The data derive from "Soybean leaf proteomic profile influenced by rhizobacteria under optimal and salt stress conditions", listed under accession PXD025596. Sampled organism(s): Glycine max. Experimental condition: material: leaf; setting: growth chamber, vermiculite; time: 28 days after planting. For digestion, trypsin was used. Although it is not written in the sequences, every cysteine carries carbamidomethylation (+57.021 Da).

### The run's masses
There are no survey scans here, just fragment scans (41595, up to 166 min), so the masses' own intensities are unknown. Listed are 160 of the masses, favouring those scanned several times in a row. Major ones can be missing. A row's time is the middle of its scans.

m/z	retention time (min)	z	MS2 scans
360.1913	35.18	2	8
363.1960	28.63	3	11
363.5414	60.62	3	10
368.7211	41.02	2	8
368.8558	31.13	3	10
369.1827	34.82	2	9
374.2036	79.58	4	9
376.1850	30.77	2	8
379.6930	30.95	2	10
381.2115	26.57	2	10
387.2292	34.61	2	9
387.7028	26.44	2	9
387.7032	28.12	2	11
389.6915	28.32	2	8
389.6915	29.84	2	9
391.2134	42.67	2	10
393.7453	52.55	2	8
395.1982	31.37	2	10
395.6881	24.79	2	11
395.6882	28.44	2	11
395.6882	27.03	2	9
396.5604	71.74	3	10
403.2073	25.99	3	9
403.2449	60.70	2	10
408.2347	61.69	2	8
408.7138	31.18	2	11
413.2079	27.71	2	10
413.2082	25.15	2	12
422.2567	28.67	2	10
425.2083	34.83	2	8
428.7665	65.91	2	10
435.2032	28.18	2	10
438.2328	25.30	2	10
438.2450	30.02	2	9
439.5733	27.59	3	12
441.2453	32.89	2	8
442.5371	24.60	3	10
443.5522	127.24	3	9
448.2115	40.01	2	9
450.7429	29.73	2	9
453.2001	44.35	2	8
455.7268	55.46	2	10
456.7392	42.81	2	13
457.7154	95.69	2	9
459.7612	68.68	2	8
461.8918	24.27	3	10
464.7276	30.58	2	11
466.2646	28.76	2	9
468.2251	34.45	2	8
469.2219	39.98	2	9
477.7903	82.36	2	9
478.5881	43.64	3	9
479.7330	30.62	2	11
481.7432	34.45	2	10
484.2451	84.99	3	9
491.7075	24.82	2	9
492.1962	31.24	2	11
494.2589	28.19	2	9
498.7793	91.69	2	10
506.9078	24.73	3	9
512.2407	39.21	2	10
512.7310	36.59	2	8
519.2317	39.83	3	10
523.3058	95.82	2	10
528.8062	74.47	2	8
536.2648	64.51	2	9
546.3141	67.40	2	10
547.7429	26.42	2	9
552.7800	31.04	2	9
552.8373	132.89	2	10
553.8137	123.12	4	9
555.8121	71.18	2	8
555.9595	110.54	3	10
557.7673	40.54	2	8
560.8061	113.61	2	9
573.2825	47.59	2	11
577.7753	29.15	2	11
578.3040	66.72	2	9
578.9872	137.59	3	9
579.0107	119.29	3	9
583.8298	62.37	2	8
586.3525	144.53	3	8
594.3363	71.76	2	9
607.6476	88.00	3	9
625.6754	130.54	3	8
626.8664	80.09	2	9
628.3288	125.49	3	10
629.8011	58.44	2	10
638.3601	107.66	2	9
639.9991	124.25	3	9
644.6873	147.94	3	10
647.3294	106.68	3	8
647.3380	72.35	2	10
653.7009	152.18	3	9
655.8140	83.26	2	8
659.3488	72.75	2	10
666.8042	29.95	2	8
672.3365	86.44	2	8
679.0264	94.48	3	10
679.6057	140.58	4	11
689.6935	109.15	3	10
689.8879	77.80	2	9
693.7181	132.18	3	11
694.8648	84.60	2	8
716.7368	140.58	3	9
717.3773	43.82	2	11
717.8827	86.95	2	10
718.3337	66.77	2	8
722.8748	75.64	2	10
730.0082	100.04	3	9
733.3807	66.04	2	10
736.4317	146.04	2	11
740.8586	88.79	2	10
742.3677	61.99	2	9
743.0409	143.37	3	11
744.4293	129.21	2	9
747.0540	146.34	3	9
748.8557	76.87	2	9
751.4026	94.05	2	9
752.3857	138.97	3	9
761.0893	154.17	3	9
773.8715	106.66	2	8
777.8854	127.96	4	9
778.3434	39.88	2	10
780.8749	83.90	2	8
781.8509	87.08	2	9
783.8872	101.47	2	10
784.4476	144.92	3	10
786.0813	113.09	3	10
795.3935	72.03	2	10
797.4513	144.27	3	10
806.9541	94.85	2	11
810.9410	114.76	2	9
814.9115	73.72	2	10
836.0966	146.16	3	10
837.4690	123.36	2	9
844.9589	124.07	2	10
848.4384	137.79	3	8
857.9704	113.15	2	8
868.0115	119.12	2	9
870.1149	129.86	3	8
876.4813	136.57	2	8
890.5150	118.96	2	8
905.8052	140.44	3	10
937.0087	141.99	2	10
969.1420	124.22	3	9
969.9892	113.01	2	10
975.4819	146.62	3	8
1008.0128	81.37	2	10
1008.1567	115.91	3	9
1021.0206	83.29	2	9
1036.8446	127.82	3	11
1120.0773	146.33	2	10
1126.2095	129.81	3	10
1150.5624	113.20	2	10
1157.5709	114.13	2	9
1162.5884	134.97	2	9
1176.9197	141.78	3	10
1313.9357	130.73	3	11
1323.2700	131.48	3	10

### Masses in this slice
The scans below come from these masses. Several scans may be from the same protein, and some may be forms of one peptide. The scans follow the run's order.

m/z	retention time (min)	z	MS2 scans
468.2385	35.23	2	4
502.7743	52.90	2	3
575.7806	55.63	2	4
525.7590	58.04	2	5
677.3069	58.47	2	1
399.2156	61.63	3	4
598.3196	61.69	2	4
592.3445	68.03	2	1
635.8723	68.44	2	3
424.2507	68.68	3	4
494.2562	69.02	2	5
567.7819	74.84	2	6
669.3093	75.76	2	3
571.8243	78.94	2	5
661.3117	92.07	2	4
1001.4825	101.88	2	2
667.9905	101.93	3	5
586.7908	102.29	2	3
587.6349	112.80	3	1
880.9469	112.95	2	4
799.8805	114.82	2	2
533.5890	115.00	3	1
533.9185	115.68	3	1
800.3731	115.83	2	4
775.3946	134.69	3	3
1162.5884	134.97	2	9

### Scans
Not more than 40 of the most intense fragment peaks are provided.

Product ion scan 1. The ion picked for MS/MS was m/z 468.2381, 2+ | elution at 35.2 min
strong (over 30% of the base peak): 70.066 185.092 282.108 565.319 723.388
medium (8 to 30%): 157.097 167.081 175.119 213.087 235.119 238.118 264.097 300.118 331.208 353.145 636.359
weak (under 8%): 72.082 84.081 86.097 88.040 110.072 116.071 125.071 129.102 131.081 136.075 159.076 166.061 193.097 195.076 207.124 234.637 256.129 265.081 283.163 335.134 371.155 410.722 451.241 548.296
Possible sequences:
1. DPSAPHGVR (high)
Protein: Linoleate 9S-lipoxygenase-4 (LOX1.5, P38417)
Peak identities:
70.066: imm. P
72.082: imm. V
88.040: a1
110.072: imm. H
129.102: internal GV-CO
131.081: internal SA-CO
157.097: internal GV
159.076: internal SA
175.119: y1
185.092: a2
195.076: b2-H2O
207.124: internal PH-CO
213.087: b2
234.637: y4^2+
235.119: internal PH
238.118: internal PSA-H2O
256.129: internal PSA
282.108: b3-H2O
283.163: y5^2+
300.118: b3
331.208: y3
353.145: b4-H2O
371.155: b4
410.722: y8^2+
451.241: y4-NH3
548.296: y5-NH3
565.319: y5
636.359: y6
723.388: y7

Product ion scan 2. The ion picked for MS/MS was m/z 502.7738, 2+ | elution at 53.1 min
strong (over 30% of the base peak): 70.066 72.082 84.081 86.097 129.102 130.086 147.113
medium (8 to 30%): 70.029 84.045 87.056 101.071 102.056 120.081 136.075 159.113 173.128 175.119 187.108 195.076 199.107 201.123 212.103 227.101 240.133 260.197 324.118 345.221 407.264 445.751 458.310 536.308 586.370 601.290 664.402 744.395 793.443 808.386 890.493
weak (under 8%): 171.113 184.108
Possible sequences:
1. NPEKEFLK (high)
Protein: Linoleate 9S-lipoxygenase-4 (LOX1.5, P38417)
Peak identities:
70.066: imm. P
84.045: imm. E-H2O
84.081: imm. K-NH3
86.097: imm. L/I
87.056: a1
102.056: imm. E
120.081: imm. F
129.102: y1-H2O
130.086: y1-NH3
147.113: y1
184.108: a2
195.076: b2-NH3
199.107: internal PE-CO
212.103: b2
227.101: internal PE
260.197: y2
324.118: b3-NH3
407.264: y3
445.751: y7^2+
536.308: y4
664.402: y5
744.395: internal PEKEFL
793.443: y6
890.493: y7

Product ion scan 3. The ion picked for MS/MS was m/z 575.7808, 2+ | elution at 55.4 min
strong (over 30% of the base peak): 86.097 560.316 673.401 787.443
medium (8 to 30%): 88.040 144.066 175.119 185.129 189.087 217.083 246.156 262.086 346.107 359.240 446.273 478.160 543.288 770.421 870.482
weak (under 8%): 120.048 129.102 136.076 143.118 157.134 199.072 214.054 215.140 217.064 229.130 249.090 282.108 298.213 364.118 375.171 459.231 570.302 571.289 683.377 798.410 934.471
Possible sequences:
1. DTM(ox)NINSLAR (high)
Protein: Linoleate 9S-lipoxygenase-4 (LOX1.5, P38417)
Peak identities:
86.097: imm. L/I
88.040: a1
157.134: internal LA-CO
175.119: y1
185.129: internal LA
189.087: a2
199.072: b2-H2O
217.083: b2
229.130: y2-NH3
246.156: y2
249.090: internal TM(ox)
262.086: internal M(ox)N
346.107: b3-H2O
359.240: y3
364.118: b3
375.171: internal M(ox)NI
446.273: y4
459.231: y8-NH3^2+
478.160: b4
543.288: y5-NH3
560.316: y5
673.401: y6
770.421: y7-NH3
787.443: y7
870.482: y8-CH4SO
934.471: y8

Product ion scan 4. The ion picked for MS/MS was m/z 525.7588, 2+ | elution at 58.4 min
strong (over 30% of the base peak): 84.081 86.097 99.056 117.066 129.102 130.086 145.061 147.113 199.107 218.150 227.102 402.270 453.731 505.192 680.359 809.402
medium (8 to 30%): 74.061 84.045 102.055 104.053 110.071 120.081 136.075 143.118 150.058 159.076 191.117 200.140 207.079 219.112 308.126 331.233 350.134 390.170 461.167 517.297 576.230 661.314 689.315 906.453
Possible sequences:
1. GSPEYDALAK (high)
Protein: Linoleate 9S-lipoxygenase-4 (LOX1.5, P38417)
Peak identities:
84.045: imm. E-H2O
84.081: imm. K-NH3
86.097: imm. L/I
102.055: imm. E
117.066: a2
129.102: y1-H2O
130.086: y1-NH3
136.075: imm. Y
145.061: b2
147.113: y1
199.107: internal PE-CO
200.140: y2-H2O
218.150: y2
227.102: internal PE
331.233: y3
350.134: internal YDA
402.270: y4
453.731: y8^2+
505.192: internal PEYD
517.297: y5
576.230: internal PEYDA
680.359: y6
689.315: internal PEYDAL
809.402: y7
906.453: y8

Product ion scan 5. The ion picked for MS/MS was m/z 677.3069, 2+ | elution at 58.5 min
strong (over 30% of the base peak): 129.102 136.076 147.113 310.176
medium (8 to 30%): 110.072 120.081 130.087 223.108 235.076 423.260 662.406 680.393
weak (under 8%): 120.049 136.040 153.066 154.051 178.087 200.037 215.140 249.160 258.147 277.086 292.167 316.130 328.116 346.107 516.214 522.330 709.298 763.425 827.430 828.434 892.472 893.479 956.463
Possible sequences:
1. YSM(ox)EM(ox)SAVIYK (high)
Protein: Linoleate 9S-lipoxygenase-4 (LOX1.5, P38417)
Peak identities:
129.102: y1-H2O
130.087: y1-NH3
136.076: imm. Y
147.113: y1
223.108: a2
235.076: internal SM(ox)
258.147: internal SAV
277.086: internal M(ox)E
292.167: y2-H2O
310.176: y2
423.260: y3
522.330: y4
680.393: y6
827.430: y7
828.434: y7 isotope
892.472: y8-CH4SO
956.463: y8

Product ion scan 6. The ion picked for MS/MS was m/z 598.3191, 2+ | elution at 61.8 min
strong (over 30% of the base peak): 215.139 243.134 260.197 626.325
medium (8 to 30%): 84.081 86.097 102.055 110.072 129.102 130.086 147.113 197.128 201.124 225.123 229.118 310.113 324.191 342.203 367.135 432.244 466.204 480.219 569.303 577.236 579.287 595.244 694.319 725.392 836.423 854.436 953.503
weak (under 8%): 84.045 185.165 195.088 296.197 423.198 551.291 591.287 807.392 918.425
Possible sequences:
1. ELVEVGHGDLK (high)
Protein: Linoleate 9S-lipoxygenase-4 (LOX1.5, P38417)
Peak identities:
84.045: imm. E-H2O
84.081: imm. K-NH3
86.097: imm. L/I
102.055: a1
110.072: imm. H
129.102: y1-H2O
130.086: y1-NH3
147.113: y1
195.088: internal GH
201.124: internal VE-CO
215.139: a2
225.123: b2-H2O
229.118: internal VE
243.134: b2
260.197: y2
310.113: internal HGD
324.191: b3-H2O
342.203: b3
367.135: internal GHGD
423.198: internal EVGH
432.244: y4
551.291: y5-H2O
569.303: y5
626.325: y6
725.392: y7
836.423: y8-H2O
854.436: y8
918.425: b9-H2O
953.503: y9

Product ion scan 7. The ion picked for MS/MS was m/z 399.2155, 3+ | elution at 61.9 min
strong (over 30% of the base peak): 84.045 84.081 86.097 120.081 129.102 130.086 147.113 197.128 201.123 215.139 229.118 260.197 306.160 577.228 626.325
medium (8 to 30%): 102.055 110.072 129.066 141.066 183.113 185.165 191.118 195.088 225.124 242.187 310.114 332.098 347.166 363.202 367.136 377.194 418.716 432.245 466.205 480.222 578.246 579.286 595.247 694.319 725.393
Same neutral mass as scan 6, in a different charge state and at about the same time. Recurring here: scan 6's y1, y2, y4, y6 and y7.
Possible sequences:
1. ELVEVGHGDLK (high)
Protein: Linoleate 9S-lipoxygenase-4 (LOX1.5, P38417)
Peak identities:
84.045: imm. E-H2O
84.081: imm. K-NH3
86.097: imm. L/I
102.055: a1
110.072: imm. H
129.102: y1-H2O
130.086: y1-NH3
147.113: y1
215.139: a2
225.124: b2-H2O
242.187: y2-H2O
260.197: y2
310.114: internal HGD
363.202: y7^2+
367.136: internal GHGD
418.716: y8-H2O^2+
432.245: y4
626.325: y6
725.393: y7

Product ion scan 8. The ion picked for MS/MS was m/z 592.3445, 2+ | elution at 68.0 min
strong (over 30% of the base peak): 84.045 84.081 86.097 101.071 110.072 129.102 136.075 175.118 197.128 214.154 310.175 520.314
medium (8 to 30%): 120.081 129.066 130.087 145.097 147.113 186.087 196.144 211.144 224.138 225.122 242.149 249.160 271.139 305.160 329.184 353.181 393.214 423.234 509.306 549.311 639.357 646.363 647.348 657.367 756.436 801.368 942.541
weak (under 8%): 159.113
Possible sequences:
1. QLSVVHPIYK (high)
Protein: Linoleate 9S-lipoxygenase-4 (LOX1.5, P38417)
Peak identities:
84.045: imm. Q-NH3
84.081: imm. K-NH3
86.097: imm. L/I
101.071: a1
110.072: imm. H
129.102: y1-H2O
130.087: y1-NH3
136.075: imm. Y
147.113: y1
211.144: internal PI
214.154: a2
224.138: b2-H2O
225.122: b2-NH3
242.149: b2
310.175: y2
329.184: b3
423.234: internal SVVH
509.306: b5-H2O
520.314: y4
646.363: b6-H2O
647.348: b6-NH3
657.367: y5
756.436: y6
942.541: y8

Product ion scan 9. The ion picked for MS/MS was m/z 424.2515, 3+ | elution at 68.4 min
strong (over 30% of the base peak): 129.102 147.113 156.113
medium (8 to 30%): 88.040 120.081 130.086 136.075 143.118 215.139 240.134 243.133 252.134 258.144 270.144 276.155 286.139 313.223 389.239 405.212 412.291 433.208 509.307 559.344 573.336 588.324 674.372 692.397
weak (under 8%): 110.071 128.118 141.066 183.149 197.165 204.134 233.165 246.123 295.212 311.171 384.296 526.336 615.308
Possible sequences:
1. KALVNADGIIEK (high)
Protein: Linoleate 9S-lipoxygenase-4 (LOX1.5, P38417)
Peak identities:
88.040: imm. D
129.102: y1-H2O
130.086: y1-NH3
147.113: y1
258.144: y2-H2O
276.155: y2
286.139: internal DGI
295.212: b3-H2O
313.223: b3
384.296: a4
389.239: y3
412.291: b4
509.307: b5-NH3
526.336: b5
559.344: y5
674.372: y6

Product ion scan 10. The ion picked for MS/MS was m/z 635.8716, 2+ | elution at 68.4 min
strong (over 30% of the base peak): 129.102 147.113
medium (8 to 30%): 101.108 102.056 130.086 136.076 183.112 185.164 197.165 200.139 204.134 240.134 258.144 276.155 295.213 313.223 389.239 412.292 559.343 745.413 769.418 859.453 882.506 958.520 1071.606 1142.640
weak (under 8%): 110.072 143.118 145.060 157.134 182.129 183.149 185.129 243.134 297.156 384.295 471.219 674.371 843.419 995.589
Same neutral mass as scan 9, in a different charge state and at about the same time. Recurring here: that scan's b3, b4, y1, y2, y3, y5 and y6.
Possible sequences:
1. KALVNADGIIEK (high)
Protein: Linoleate 9S-lipoxygenase-4 (LOX1.5, P38417)
Peak identities:
101.108: a1
102.056: imm. E
129.102: y1-H2O
130.086: y1-NH3
147.113: y1
157.134: internal AL-CO
182.129: b2-H2O
183.112: b2-NH3
185.129: internal AL
200.139: b2
243.134: internal IE
258.144: y2-H2O
276.155: y2
295.213: b3-H2O
313.223: b3
384.295: a4
389.239: y3
412.292: b4
559.343: y5
674.371: y6
745.413: y7
769.418: b8
859.453: y8
882.506: b9
958.520: y9
995.589: b10
1071.606: y10
1142.640: y11

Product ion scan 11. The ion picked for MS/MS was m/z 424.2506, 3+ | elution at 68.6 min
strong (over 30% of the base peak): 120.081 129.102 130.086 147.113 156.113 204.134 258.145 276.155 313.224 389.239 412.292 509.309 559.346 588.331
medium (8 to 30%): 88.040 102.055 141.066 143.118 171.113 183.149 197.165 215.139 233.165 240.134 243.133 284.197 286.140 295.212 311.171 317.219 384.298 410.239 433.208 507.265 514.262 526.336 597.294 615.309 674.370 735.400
Same neutral mass as scan 10, in a different charge state and at about the same time. Recurring here: that scan's b3, b4, y1, y2, y3, y5 and y6.
Possible sequences:
1. KALVNADGIIEK (high)
Protein: Linoleate 9S-lipoxygenase-4 (LOX1.5, P38417)
Peak identities:
88.040: imm. D
102.055: imm. E
129.102: y1-H2O
130.086: y1-NH3
143.118: internal GI-CO
147.113: y1
171.113: internal GI
215.139: internal IE-CO
243.133: internal IE
258.145: y2-H2O
276.155: y2
284.197: internal ALV
286.140: internal DGI
295.212: b3-H2O
313.224: b3
384.298: a4
389.239: y3
412.292: b4
509.309: b5-NH3
526.336: b5
559.346: y5
674.370: y6

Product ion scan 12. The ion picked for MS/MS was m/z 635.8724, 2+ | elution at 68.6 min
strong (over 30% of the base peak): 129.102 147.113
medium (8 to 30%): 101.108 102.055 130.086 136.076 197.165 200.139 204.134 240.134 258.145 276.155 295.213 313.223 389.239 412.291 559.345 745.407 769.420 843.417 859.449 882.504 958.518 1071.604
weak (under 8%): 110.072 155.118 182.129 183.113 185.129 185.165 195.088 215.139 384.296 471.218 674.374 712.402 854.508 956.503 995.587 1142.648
Same neutral mass as scan 11, at another charge and at about the same time. Shared peaks include scan 11's b3, b4, y1, y2, y3, y5 and y6.
Possible sequences:
1. KALVNADGIIEK (high)
Protein: Linoleate 9S-lipoxygenase-4 (LOX1.5, P38417)
Peak identities:
101.108: a1
102.055: imm. E
129.102: y1-H2O
130.086: y1-NH3
147.113: y1
182.129: b2-H2O
183.113: b2-NH3
185.129: internal AL
200.139: b2
258.145: y2-H2O
276.155: y2
295.213: b3-H2O
313.223: b3
384.296: a4
389.239: y3
412.291: b4
559.345: y5
674.374: y6
712.402: b7
745.407: y7
769.420: b8
854.508: a9
859.449: y8
882.504: b9
958.518: y9
995.587: b10
1071.604: y10
1142.648: y11

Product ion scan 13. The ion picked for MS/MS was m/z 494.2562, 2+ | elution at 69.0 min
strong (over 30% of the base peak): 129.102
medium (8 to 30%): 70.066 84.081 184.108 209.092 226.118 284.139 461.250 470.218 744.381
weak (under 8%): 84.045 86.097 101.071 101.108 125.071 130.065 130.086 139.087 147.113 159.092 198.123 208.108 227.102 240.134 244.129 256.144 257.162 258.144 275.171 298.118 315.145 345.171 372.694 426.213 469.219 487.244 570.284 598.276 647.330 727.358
Possible sequences:
1. DKPWWQK (high)
Protein: Linoleate 9S-lipoxygenase-4 (LOX1.5, P38417)
Peak identities:
70.066: imm. P
84.045: imm. Q-NH3
84.081: imm. K-NH3
101.071: imm. Q
101.108: imm. K
129.102: y1-H2O
130.086: y1-NH3
147.113: y1
159.092: imm. W
226.118: b2-H2O
227.102: b2-NH3
244.129: b2
257.162: y2-H2O
258.144: y2-NH3
275.171: y2
372.694: y5^2+
461.250: y3
470.218: internal PWW
598.276: internal PWWQ
647.330: y4
727.358: y5-NH3
744.381: y5

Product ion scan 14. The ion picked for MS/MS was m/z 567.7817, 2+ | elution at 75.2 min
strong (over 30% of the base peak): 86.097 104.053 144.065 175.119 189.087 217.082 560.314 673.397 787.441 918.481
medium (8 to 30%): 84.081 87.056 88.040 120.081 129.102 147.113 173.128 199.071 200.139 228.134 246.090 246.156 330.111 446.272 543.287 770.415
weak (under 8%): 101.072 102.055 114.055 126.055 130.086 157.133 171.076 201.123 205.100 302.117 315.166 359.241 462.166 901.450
Against scan 3, the neutral mass is about 16.00 Da lighter. Recurring here: scan 3's b2, y1, y2, y3, y4, y5, y6 and y7. Shifted by that mass: scan 3's b4 to 462.166, y8 to 918.481.
Possible sequences:
1. DTMNINSLAR (high)
Protein: Linoleate 9S-lipoxygenase-4 (LOX1.5, P38417)
Peak identities:
86.097: imm. L/I
87.056: imm. N
88.040: a1
104.053: imm. M
173.128: internal SL-CO
175.119: y1
189.087: a2
199.071: b2-H2O
200.139: internal NI-CO
201.123: internal SL
217.082: b2
228.134: internal NI
246.090: internal MN
246.156: y2
315.166: internal INS
330.111: b3-H2O
359.241: y3
446.272: y4
462.166: b4
543.287: y5-NH3
560.314: y5
673.397: y6
770.415: y7-NH3
787.441: y7
901.450: y8-NH3
918.481: y8

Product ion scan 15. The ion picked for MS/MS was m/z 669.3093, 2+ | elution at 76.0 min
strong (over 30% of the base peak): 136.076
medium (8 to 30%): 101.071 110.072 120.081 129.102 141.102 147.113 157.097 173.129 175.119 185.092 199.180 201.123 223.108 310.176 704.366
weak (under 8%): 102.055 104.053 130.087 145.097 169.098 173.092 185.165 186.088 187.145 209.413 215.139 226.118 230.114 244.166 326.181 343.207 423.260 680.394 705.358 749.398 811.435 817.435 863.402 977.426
Relative to scan 5, this peptide measures about 16.00 Da lighter. Shared peaks include scan 5's y1, y2, y3 and y6. Moved by the same mass: scan 5's y7 to 811.435.
Possible sequences:
1. YSM(ox)EMSAVIYK (fairly high)
Protein: Linoleate 9S-lipoxygenase-4 (LOX1.5, P38417)
Peak identities:
102.055: imm. E
104.053: imm. M
129.102: y1-H2O
130.087: y1-NH3
136.076: imm. Y
147.113: y1
223.108: a2
310.176: y2
423.260: y3
680.394: y6
811.435: y7

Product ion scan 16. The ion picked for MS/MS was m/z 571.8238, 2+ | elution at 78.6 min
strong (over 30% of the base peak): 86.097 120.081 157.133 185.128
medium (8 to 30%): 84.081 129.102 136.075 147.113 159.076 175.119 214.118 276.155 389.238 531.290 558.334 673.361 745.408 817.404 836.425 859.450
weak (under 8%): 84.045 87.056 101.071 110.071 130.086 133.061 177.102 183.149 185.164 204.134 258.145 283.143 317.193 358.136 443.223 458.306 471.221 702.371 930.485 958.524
Compared with scan 10, the neutral mass is about 128.10 Da lighter. Recurring here: scan 10's y1, y2, y3, y7, y8 and y9. Shifted by that mass: that scan's b3 to 185.128 (b2 here).
Possible sequences:
1. ALVNADGIIEK (high)
Protein: Linoleate 9S-lipoxygenase-4 (LOX1.5, P38417)
Peak identities:
84.045: imm. E-H2O
84.081: imm. K-NH3
86.097: imm. L/I
87.056: imm. N
129.102: y1-H2O
130.086: y1-NH3
147.113: y1
157.133: a2
185.128: b2
214.118: internal VN
258.145: y2-H2O
276.155: y2
358.136: internal NADG
389.238: y3
745.408: y7
859.450: y8
958.524: y9
Likely co-fragmented peptide: TGFYDLQAAR/2 at m/z 571.29, with b2 159.076, y1 175.119, y3 317.193, y5 558.334, y6 673.361, y7 836.425

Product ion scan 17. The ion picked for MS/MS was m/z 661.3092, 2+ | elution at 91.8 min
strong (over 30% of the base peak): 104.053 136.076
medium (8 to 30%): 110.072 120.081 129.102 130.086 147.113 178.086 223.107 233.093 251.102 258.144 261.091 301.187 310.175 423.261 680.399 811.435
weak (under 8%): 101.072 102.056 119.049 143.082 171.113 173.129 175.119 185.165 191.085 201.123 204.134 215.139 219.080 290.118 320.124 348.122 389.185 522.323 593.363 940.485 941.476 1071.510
Compared with scan 15, this peptide measures about 16.00 Da lighter. Recurring here: scan 15's y1, y2, y3, y6 and y7.
Possible sequences:
1. YSMEMSAVIYK (high)
Protein: Linoleate 9S-lipoxygenase-4 (LOX1.5, P38417)
Peak identities:
102.056: imm. E
104.053: imm. M
129.102: y1-H2O
130.086: y1-NH3
136.076: imm. Y
147.113: y1
171.113: internal AV
191.085: internal SM-CO
219.080: internal SM
223.107: a2
233.093: b2-H2O
251.102: b2
258.144: internal SAV
261.091: internal ME
290.118: internal MSA
310.175: y2
348.122: internal SME
389.185: internal MSAV
423.261: y3
522.323: y4
593.363: y5
680.399: y6
811.435: y7
940.485: y8
1071.510: y9

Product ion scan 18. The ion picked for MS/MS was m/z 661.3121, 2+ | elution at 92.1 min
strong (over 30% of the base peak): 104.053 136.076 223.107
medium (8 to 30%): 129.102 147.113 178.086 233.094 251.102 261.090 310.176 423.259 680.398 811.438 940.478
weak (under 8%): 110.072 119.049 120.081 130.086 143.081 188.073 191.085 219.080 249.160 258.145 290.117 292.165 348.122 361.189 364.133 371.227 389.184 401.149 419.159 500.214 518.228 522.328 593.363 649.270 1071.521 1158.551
The same precursor as scan 17 and at about the same time. The peaks in common include scan 17's y2, y3, y4, y5, y6, y7, y8 and y9.
Possible sequences:
1. YSMEMSAVIYK (high)
Protein: Linoleate 9S-lipoxygenase-4 (LOX1.5, P38417)
Peak identities:
104.053: imm. M
129.102: y1-H2O
130.086: y1-NH3
136.076: imm. Y
147.113: y1
191.085: internal SM-CO
219.080: internal SM
223.107: a2
233.094: b2-H2O
251.102: b2
258.145: internal SAV
261.090: internal ME
290.117: internal MSA
292.165: y2-H2O
310.176: y2
348.122: internal SME
364.133: b3-H2O
371.227: internal SAVI
389.184: internal MSAV
419.159: internal EMSA
423.259: y3
522.328: y4
593.363: y5
680.398: y6
811.438: y7
940.478: y8
1071.521: y9
1158.551: y10

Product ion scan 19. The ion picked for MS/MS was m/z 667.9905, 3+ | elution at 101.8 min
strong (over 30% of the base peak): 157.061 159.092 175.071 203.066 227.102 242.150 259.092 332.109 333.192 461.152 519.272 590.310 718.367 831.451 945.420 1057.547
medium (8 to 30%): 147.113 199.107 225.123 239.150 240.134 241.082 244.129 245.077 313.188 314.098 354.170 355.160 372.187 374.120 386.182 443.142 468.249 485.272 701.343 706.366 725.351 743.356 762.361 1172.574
Possible sequences:
1. SDEELQKDPELQAWWK (high)
Protein: Linoleate 9S-lipoxygenase-4 (LOX1.5, P38417)
Peak identities:
147.113: y1
159.092: imm. W
175.071: a2
199.107: internal PE-CO
203.066: b2
227.102: internal PE
241.082: internal EE-H2O
242.150: internal LQ
244.129: internal KD
245.077: internal DE
259.092: internal EE
313.188: internal LQA
314.098: b3-H2O
332.109: b3
333.192: y2
372.187: internal QKD
374.120: internal DEE
386.182: internal QAW
443.142: b4-H2O
461.152: b4
468.249: internal PELQ
485.272: internal LQKD
519.272: y3
590.310: y4
701.343: y5-NH3
718.367: y5
831.451: y6
945.420: b8
1057.547: y8
1172.574: y9

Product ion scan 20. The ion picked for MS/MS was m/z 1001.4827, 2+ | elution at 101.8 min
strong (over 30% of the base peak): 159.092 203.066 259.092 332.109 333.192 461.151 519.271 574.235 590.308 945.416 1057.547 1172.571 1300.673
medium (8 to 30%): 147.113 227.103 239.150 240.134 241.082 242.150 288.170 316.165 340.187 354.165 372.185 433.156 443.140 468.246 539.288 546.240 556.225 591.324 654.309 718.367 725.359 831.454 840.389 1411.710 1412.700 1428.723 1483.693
The same neutral mass as scan 19, at another charge and at about the same time. Shared peaks include that scan's y1, y2, y3, y4, y5, y6, y8 and y9.
Possible sequences:
1. SDEELQKDPELQAWWK (high)
Protein: Linoleate 9S-lipoxygenase-4 (LOX1.5, P38417)
Peak identities:
147.113: y1
159.092: imm. W
203.066: b2
227.103: internal PE
241.082: internal EE-H2O
242.150: internal LQ
259.092: internal EE
316.165: y2-NH3
332.109: b3
333.192: y2
340.187: internal PEL
372.185: internal QKD
433.156: a4
443.140: b4-H2O
461.151: b4
468.246: internal PELQ
519.271: y3
546.240: a5
556.225: b5-H2O
574.235: b5
590.308: y4
718.367: y5
725.359: internal PELQAW
831.454: y6
945.416: b8
1057.547: y8
1172.571: y9
1300.673: y10
1411.710: y11-NH3
1428.723: y11
1483.693: b13

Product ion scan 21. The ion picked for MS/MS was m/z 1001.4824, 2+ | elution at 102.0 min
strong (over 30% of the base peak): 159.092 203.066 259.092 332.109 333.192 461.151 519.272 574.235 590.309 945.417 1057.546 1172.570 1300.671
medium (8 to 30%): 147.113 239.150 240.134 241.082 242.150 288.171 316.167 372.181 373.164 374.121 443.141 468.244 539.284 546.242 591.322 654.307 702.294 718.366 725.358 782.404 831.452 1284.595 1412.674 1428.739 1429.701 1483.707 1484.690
Same neutral mass as scan 19, at another charge and at about the same time. Shared peaks include scan 19's y1, y2, y3, y4, y5, y6, y8 and y9.
Possible sequences:
1. SDEELQKDPELQAWWK (high)
Protein: Linoleate 9S-lipoxygenase-4 (LOX1.5, P38417)
Peak identities:
147.113: y1
159.092: imm. W
203.066: b2
241.082: internal EE-H2O
242.150: internal LQ
259.092: internal EE
316.167: y2-NH3
332.109: b3
333.192: y2
373.164: internal WW
374.121: internal DEE
443.141: b4-H2O
461.151: b4
468.244: internal PELQ
519.272: y3
539.284: internal PELQA
546.242: a5
574.235: b5
590.309: y4
702.294: b6
718.366: y5
725.358: internal PELQAW
831.452: y6
945.417: b8
1057.546: y8
1172.570: y9
1284.595: b11
1300.671: y10
1428.739: y11

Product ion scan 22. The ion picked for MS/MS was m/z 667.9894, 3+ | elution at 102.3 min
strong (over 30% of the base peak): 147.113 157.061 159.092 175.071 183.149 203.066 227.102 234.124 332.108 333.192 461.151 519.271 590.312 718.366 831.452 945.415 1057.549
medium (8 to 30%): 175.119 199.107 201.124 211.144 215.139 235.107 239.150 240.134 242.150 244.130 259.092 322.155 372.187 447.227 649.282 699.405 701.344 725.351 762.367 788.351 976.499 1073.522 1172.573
The same precursor as scan 19 and at about the same time. Shared peaks include scan 19's y1, y2, y3, y4, y5, y6, y8 and y9.
Possible sequences:
1. SDEELQKDPELQAWWK (high)
Protein: Linoleate 9S-lipoxygenase-4 (LOX1.5, P38417)
Peak identities:
147.113: y1
159.092: imm. W
175.071: a2
199.107: internal PE-CO
203.066: b2
227.102: internal PE
242.150: internal LQ
244.130: internal KD
259.092: internal EE
332.108: b3
333.192: y2
372.187: internal QKD
461.151: b4
519.271: y3
590.312: y4
701.344: y5-NH3
718.366: y5
831.452: y6
945.415: b8
1057.549: y8
1172.573: y9

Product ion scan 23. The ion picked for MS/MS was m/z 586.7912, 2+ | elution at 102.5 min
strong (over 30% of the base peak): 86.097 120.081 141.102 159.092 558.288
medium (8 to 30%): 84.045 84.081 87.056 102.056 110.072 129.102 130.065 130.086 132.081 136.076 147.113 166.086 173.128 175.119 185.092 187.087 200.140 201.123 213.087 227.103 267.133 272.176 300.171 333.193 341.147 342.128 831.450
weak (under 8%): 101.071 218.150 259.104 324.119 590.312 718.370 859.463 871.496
Against scan 22, the neutral mass is about 829.38 Da lighter. Recurring here: scan 22's y1, y2, y4, y5 and y6.
Possible sequences:
1. DPELQAWWK (high)
Protein: Linoleate 9S-lipoxygenase-4 (LOX1.5, P38417)
Peak identities:
84.045: imm. E-H2O
84.081: imm. K-NH3
86.097: imm. L/I
101.071: imm. Q
102.056: imm. E
129.102: y1-H2O
130.086: y1-NH3
147.113: y1
159.092: imm. W
185.092: a2
213.087: b2
324.119: b3-H2O
333.193: y2
342.128: b3
590.312: y4
718.370: y5
831.450: y6

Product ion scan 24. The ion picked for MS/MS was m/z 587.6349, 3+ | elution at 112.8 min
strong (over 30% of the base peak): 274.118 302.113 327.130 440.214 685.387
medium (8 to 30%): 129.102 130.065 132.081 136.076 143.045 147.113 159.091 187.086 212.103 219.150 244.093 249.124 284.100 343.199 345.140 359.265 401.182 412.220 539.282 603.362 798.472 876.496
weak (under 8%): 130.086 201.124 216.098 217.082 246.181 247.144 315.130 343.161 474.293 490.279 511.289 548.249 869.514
Possible sequences:
1. DWVFTDQALPNDLVK (high)
Protein: Linoleate 9S-lipoxygenase-4 (LOX1.5, P38417)
Peak identities:
129.102: y1-H2O
130.086: y1-NH3
147.113: y1
159.091: imm. W
212.103: internal PN
216.098: internal DQ-CO
217.082: internal TD
219.150: internal VF-CO
244.093: internal DQ
246.181: y2
247.144: internal VF
249.124: internal FT
274.118: a2
284.100: b2-H2O
302.113: b2
315.130: internal DQA
327.130: internal PND
343.161: internal NDL
343.199: y6^2+
345.140: internal TDQ
359.265: y3
401.182: b3
440.214: internal LPND
474.293: y4
490.279: y9-H2O^2+
539.282: internal PNDLV
548.249: b4
685.387: y6
798.472: y7
869.514: y8

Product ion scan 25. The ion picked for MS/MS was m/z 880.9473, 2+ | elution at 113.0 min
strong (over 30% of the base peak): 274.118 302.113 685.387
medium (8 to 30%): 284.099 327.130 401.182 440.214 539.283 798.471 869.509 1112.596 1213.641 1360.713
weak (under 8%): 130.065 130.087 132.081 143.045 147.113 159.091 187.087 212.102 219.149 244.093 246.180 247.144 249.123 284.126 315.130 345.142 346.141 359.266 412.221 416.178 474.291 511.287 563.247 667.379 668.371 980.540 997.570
Same neutral mass as scan 24, at another charge and at about the same time. Recurring here: that scan's b3, y1, y2, y3, y4, y6, y7 and y8.
Possible sequences:
1. DWVFTDQALPNDLVK (high)
Protein: Linoleate 9S-lipoxygenase-4 (LOX1.5, P38417)
Peak identities:
130.087: y1-NH3
147.113: y1
159.091: imm. W
212.102: internal PN
219.149: internal VF-CO
244.093: internal DQ
246.180: y2
247.144: internal VF
249.123: internal FT
274.118: a2
284.099: b2-H2O
302.113: b2
315.130: internal DQA
327.130: internal PND
345.142: internal TDQ
359.266: y3
401.182: b3
416.178: internal TDQA
440.214: internal LPND
474.291: y4
539.283: internal PNDLV
667.379: y6-H2O
685.387: y6
798.471: y7
869.509: y8
980.540: y9-NH3
997.570: y9
1112.596: y10
1213.641: y11
1360.713: y12

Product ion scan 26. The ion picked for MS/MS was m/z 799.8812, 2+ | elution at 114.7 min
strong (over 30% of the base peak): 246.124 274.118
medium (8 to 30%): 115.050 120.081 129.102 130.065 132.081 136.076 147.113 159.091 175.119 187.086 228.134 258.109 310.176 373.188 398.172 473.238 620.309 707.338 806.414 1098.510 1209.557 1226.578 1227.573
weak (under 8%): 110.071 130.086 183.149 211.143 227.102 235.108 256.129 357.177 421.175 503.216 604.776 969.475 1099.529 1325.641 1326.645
Possible sequences:
1. SWVQEYVSFYYK (high)
Protein: Linoleate 9S-lipoxygenase-4 (LOX1.5, P38417)
Peak identities:
120.081: imm. F
129.102: y1-H2O
130.086: y1-NH3
136.076: imm. Y
147.113: y1
159.091: imm. W
228.134: internal VQ
235.108: internal SF
246.124: a2
258.109: internal QE
274.118: b2
310.176: y2
357.177: internal VQE
373.188: b3
398.172: internal SFY
421.175: internal QEY
473.238: y3
604.776: y9-H2O^2+
620.309: y4
707.338: y5
806.414: y6
969.475: y7
1098.510: y8
1209.557: y9-NH3
1226.578: y9
1227.573: y9 isotope
1325.641: y10

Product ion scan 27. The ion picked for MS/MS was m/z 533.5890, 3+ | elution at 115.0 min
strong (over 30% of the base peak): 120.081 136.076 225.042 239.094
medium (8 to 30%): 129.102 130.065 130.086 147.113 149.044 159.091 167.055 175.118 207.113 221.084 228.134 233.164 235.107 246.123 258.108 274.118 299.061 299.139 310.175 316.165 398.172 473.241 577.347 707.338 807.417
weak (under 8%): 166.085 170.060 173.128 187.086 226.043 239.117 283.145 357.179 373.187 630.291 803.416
Same neutral mass as scan 26, in a different charge state and at about the same time. Shared peaks include scan 26's b2, b3, y1, y2, y3 and y5.
Possible sequences:
1. SWVQEYVSFYYK (high)
Protein: Linoleate 9S-lipoxygenase-4 (LOX1.5, P38417)
Peak identities:
120.081: imm. F
129.102: y1-H2O
130.086: y1-NH3
136.076: imm. Y
147.113: y1
159.091: imm. W
207.113: internal SF-CO
228.134: internal VQ
235.107: internal SF
246.123: a2
258.108: internal QE
274.118: b2
310.175: y2
357.179: internal VQE
373.187: b3
398.172: internal SFY
473.241: y3
630.291: b5
707.338: y5

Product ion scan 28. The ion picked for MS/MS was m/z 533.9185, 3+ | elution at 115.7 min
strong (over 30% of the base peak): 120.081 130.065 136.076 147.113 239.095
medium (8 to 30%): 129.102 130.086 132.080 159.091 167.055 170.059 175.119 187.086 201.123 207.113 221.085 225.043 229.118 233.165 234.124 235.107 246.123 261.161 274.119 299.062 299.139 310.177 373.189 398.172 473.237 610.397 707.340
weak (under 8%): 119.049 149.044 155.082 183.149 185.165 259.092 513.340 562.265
Possible sequences:
1. SWVEEYVSFYYK (high)
Protein: Linoleate 9S-lipoxygenase-4 (LOX1.5, P38417) (or a close relative)
Peak identities:
120.081: imm. F
129.102: y1-H2O
130.086: y1-NH3
136.076: imm. Y
147.113: y1
159.091: imm. W
201.123: internal VE-CO
207.113: internal SF-CO
229.118: internal VE
235.107: internal SF
246.123: a2
259.092: internal EE
274.119: b2
310.177: y2
373.189: b3
398.172: internal SFY
473.237: y3
707.340: y5

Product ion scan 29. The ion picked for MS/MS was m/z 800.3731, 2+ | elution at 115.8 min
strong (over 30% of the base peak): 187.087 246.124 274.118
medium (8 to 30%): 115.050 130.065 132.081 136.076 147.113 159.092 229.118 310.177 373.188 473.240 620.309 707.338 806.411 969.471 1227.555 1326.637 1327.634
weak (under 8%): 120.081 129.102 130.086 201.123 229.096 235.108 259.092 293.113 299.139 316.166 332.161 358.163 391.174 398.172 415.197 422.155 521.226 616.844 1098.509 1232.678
The same neutral mass as scan 28, in a different charge state and at about the same time. Recurring here: that scan's b2, b3, y1, y2, y3 and y5.
Possible sequences:
1. SWVEEYVSFYYK (high)
Protein: Linoleate 9S-lipoxygenase-4 (LOX1.5, P38417) (or a close relative)
Peak identities:
120.081: imm. F
129.102: y1-H2O
130.086: y1-NH3
136.076: imm. Y
147.113: y1
159.092: imm. W
201.123: internal VE-CO
229.118: internal VE
235.108: internal SF
246.124: a2
259.092: internal EE
274.118: b2
293.113: internal EY
310.177: y2
358.163: internal VEE
373.188: b3
398.172: internal SFY
415.197: internal WVE
422.155: internal EEY
473.240: y3
521.226: internal VEEY
620.309: y4
707.338: y5
806.411: y6
969.471: y7
1098.509: y8
1227.555: y9
1326.637: y10
1327.634: y10 isotope

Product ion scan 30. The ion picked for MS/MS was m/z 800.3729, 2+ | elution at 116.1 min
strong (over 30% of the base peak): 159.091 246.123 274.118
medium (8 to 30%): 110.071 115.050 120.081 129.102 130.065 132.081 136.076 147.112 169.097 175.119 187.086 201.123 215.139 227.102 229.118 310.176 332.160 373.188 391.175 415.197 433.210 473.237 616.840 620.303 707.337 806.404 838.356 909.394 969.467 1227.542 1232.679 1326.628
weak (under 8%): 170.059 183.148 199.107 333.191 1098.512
The same precursor as scan 29 and at about the same time. Recurring here: that scan's y3, y4, y5, y6, y7, y8, y9 and y10.
Possible sequences:
1. SWVEEYVSFYYK (high)
Protein: Linoleate 9S-lipoxygenase-4 (LOX1.5, P38417) (or a close relative)
Peak identities:
120.081: imm. F
129.102: y1-H2O
136.076: imm. Y
147.112: y1
159.091: imm. W
201.123: internal VE-CO
229.118: internal VE
246.123: a2
274.118: b2
310.176: y2
373.188: b3
415.197: internal WVE
473.237: y3
620.303: y4
707.337: y5
806.404: y6
969.467: y7
1098.512: y8
1227.542: y9
1326.628: y10

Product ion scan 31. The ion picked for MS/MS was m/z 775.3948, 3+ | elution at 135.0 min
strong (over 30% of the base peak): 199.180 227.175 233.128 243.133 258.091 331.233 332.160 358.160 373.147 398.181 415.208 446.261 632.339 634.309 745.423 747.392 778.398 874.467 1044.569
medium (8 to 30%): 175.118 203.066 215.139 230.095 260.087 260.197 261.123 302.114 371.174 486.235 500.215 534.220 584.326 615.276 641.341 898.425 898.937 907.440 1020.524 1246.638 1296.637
Possible sequences:
1. LLIEDYPYASDGLEIWDAIK (high)
Protein: Linoleate 9S-lipoxygenase-4 (LOX1.5, P38417)
Peak identities:
199.180: a2
203.066: internal SD
215.139: internal IE-CO
227.175: b2
233.128: internal YP-CO
243.133: internal IE
260.087: internal SDG
260.197: y2
261.123: internal YP
302.114: internal WD
331.233: y3
332.160: internal PYA
358.160: internal IED
373.147: internal WDA
446.261: y4
486.235: internal IWDA
534.220: internal PYASD
584.326: b5
632.339: y5
745.423: y6
747.392: b6
874.467: y7
1044.569: y9
1246.638: y11

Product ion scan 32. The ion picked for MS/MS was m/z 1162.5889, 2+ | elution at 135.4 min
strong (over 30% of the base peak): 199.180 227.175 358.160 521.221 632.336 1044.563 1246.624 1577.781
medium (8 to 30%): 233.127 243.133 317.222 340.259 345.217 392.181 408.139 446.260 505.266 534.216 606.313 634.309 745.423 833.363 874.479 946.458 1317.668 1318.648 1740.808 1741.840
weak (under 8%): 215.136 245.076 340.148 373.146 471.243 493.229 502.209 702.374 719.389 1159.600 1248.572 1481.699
The same neutral mass as scan 31, in a different charge state and at about the same time. Recurring here: scan 31's b2, y4, y5, y6, y9 and y11.
Possible sequences:
1. LLIEDYPYASDGLEIWDAIK (high)
Protein: Linoleate 9S-lipoxygenase-4 (LOX1.5, P38417)
Peak identities:
199.180: a2
215.136: internal IE-CO
227.175: b2
243.133: internal IE
245.076: internal ED
340.148: internal IED-H2O
340.259: b3
358.160: internal IED
408.139: internal EDY
446.260: y4
471.243: internal LIED
521.221: internal IEDY
534.216: internal PYASD
632.336: y5
745.423: y6
1044.563: y9
1159.600: y10
1246.624: y11
1317.668: y12
1577.781: y14

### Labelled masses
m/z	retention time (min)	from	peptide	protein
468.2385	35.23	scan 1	DPSAPHGVR	LOX1.5
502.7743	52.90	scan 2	NPEKEFLK	LOX1.5
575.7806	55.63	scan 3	DTM(ox)NINSLAR	LOX1.5
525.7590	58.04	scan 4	GSPEYDALAK	LOX1.5
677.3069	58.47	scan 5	YSM(ox)EM(ox)SAVIYK	LOX1.5
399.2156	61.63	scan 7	ELVEVGHGDLK	LOX1.5
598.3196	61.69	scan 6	ELVEVGHGDLK	LOX1.5
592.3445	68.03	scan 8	QLSVVHPIYK	LOX1.5
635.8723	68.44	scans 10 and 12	KALVNADGIIEK	LOX1.5
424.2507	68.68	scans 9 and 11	KALVNADGIIEK	LOX1.5
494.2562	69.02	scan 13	DKPWWQK	LOX1.5
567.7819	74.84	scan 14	DTMNINSLAR	LOX1.5
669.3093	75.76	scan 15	YSM(ox)EMSAVIYK	LOX1.5
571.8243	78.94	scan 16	ALVNADGIIEK	LOX1.5
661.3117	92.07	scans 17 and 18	YSMEMSAVIYK	LOX1.5
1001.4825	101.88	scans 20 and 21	SDEELQKDPELQAWWK	LOX1.5
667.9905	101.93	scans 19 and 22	SDEELQKDPELQAWWK	LOX1.5
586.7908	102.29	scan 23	DPELQAWWK	LOX1.5
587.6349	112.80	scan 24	DWVFTDQALPNDLVK	LOX1.5
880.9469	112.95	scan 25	DWVFTDQALPNDLVK	LOX1.5
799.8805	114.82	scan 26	SWVQEYVSFYYK	LOX1.5
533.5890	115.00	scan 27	SWVQEYVSFYYK	LOX1.5
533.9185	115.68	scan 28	SWVEEYVSFYYK	LOX1.5 (or a close relative)
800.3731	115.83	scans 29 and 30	SWVEEYVSFYYK	LOX1.5 (or a close relative)
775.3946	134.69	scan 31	LLIEDYPYASDGLEIWDAIK	LOX1.5
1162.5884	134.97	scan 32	LLIEDYPYASDGLEIWDAIK	LOX1.5

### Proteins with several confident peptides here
- Scans 1, 2, 3, 4, 5, 6, 7, 8, 9, 10, 11, 12, 13, 14, 15, 16, 17, 18, 19, 20, 21, 22, 23, 24, 25, 26, 27, 28, 29, 30, 31 and 32: 16 peptides of Linoleate 9S-lipoxygenase-4 (LOX1.5, P38417). These scans cover residues 531-540, 548-569, 576-601, 608-682 and 733-750 of its 853 residues. 1 of the peptides could also come from a close relative.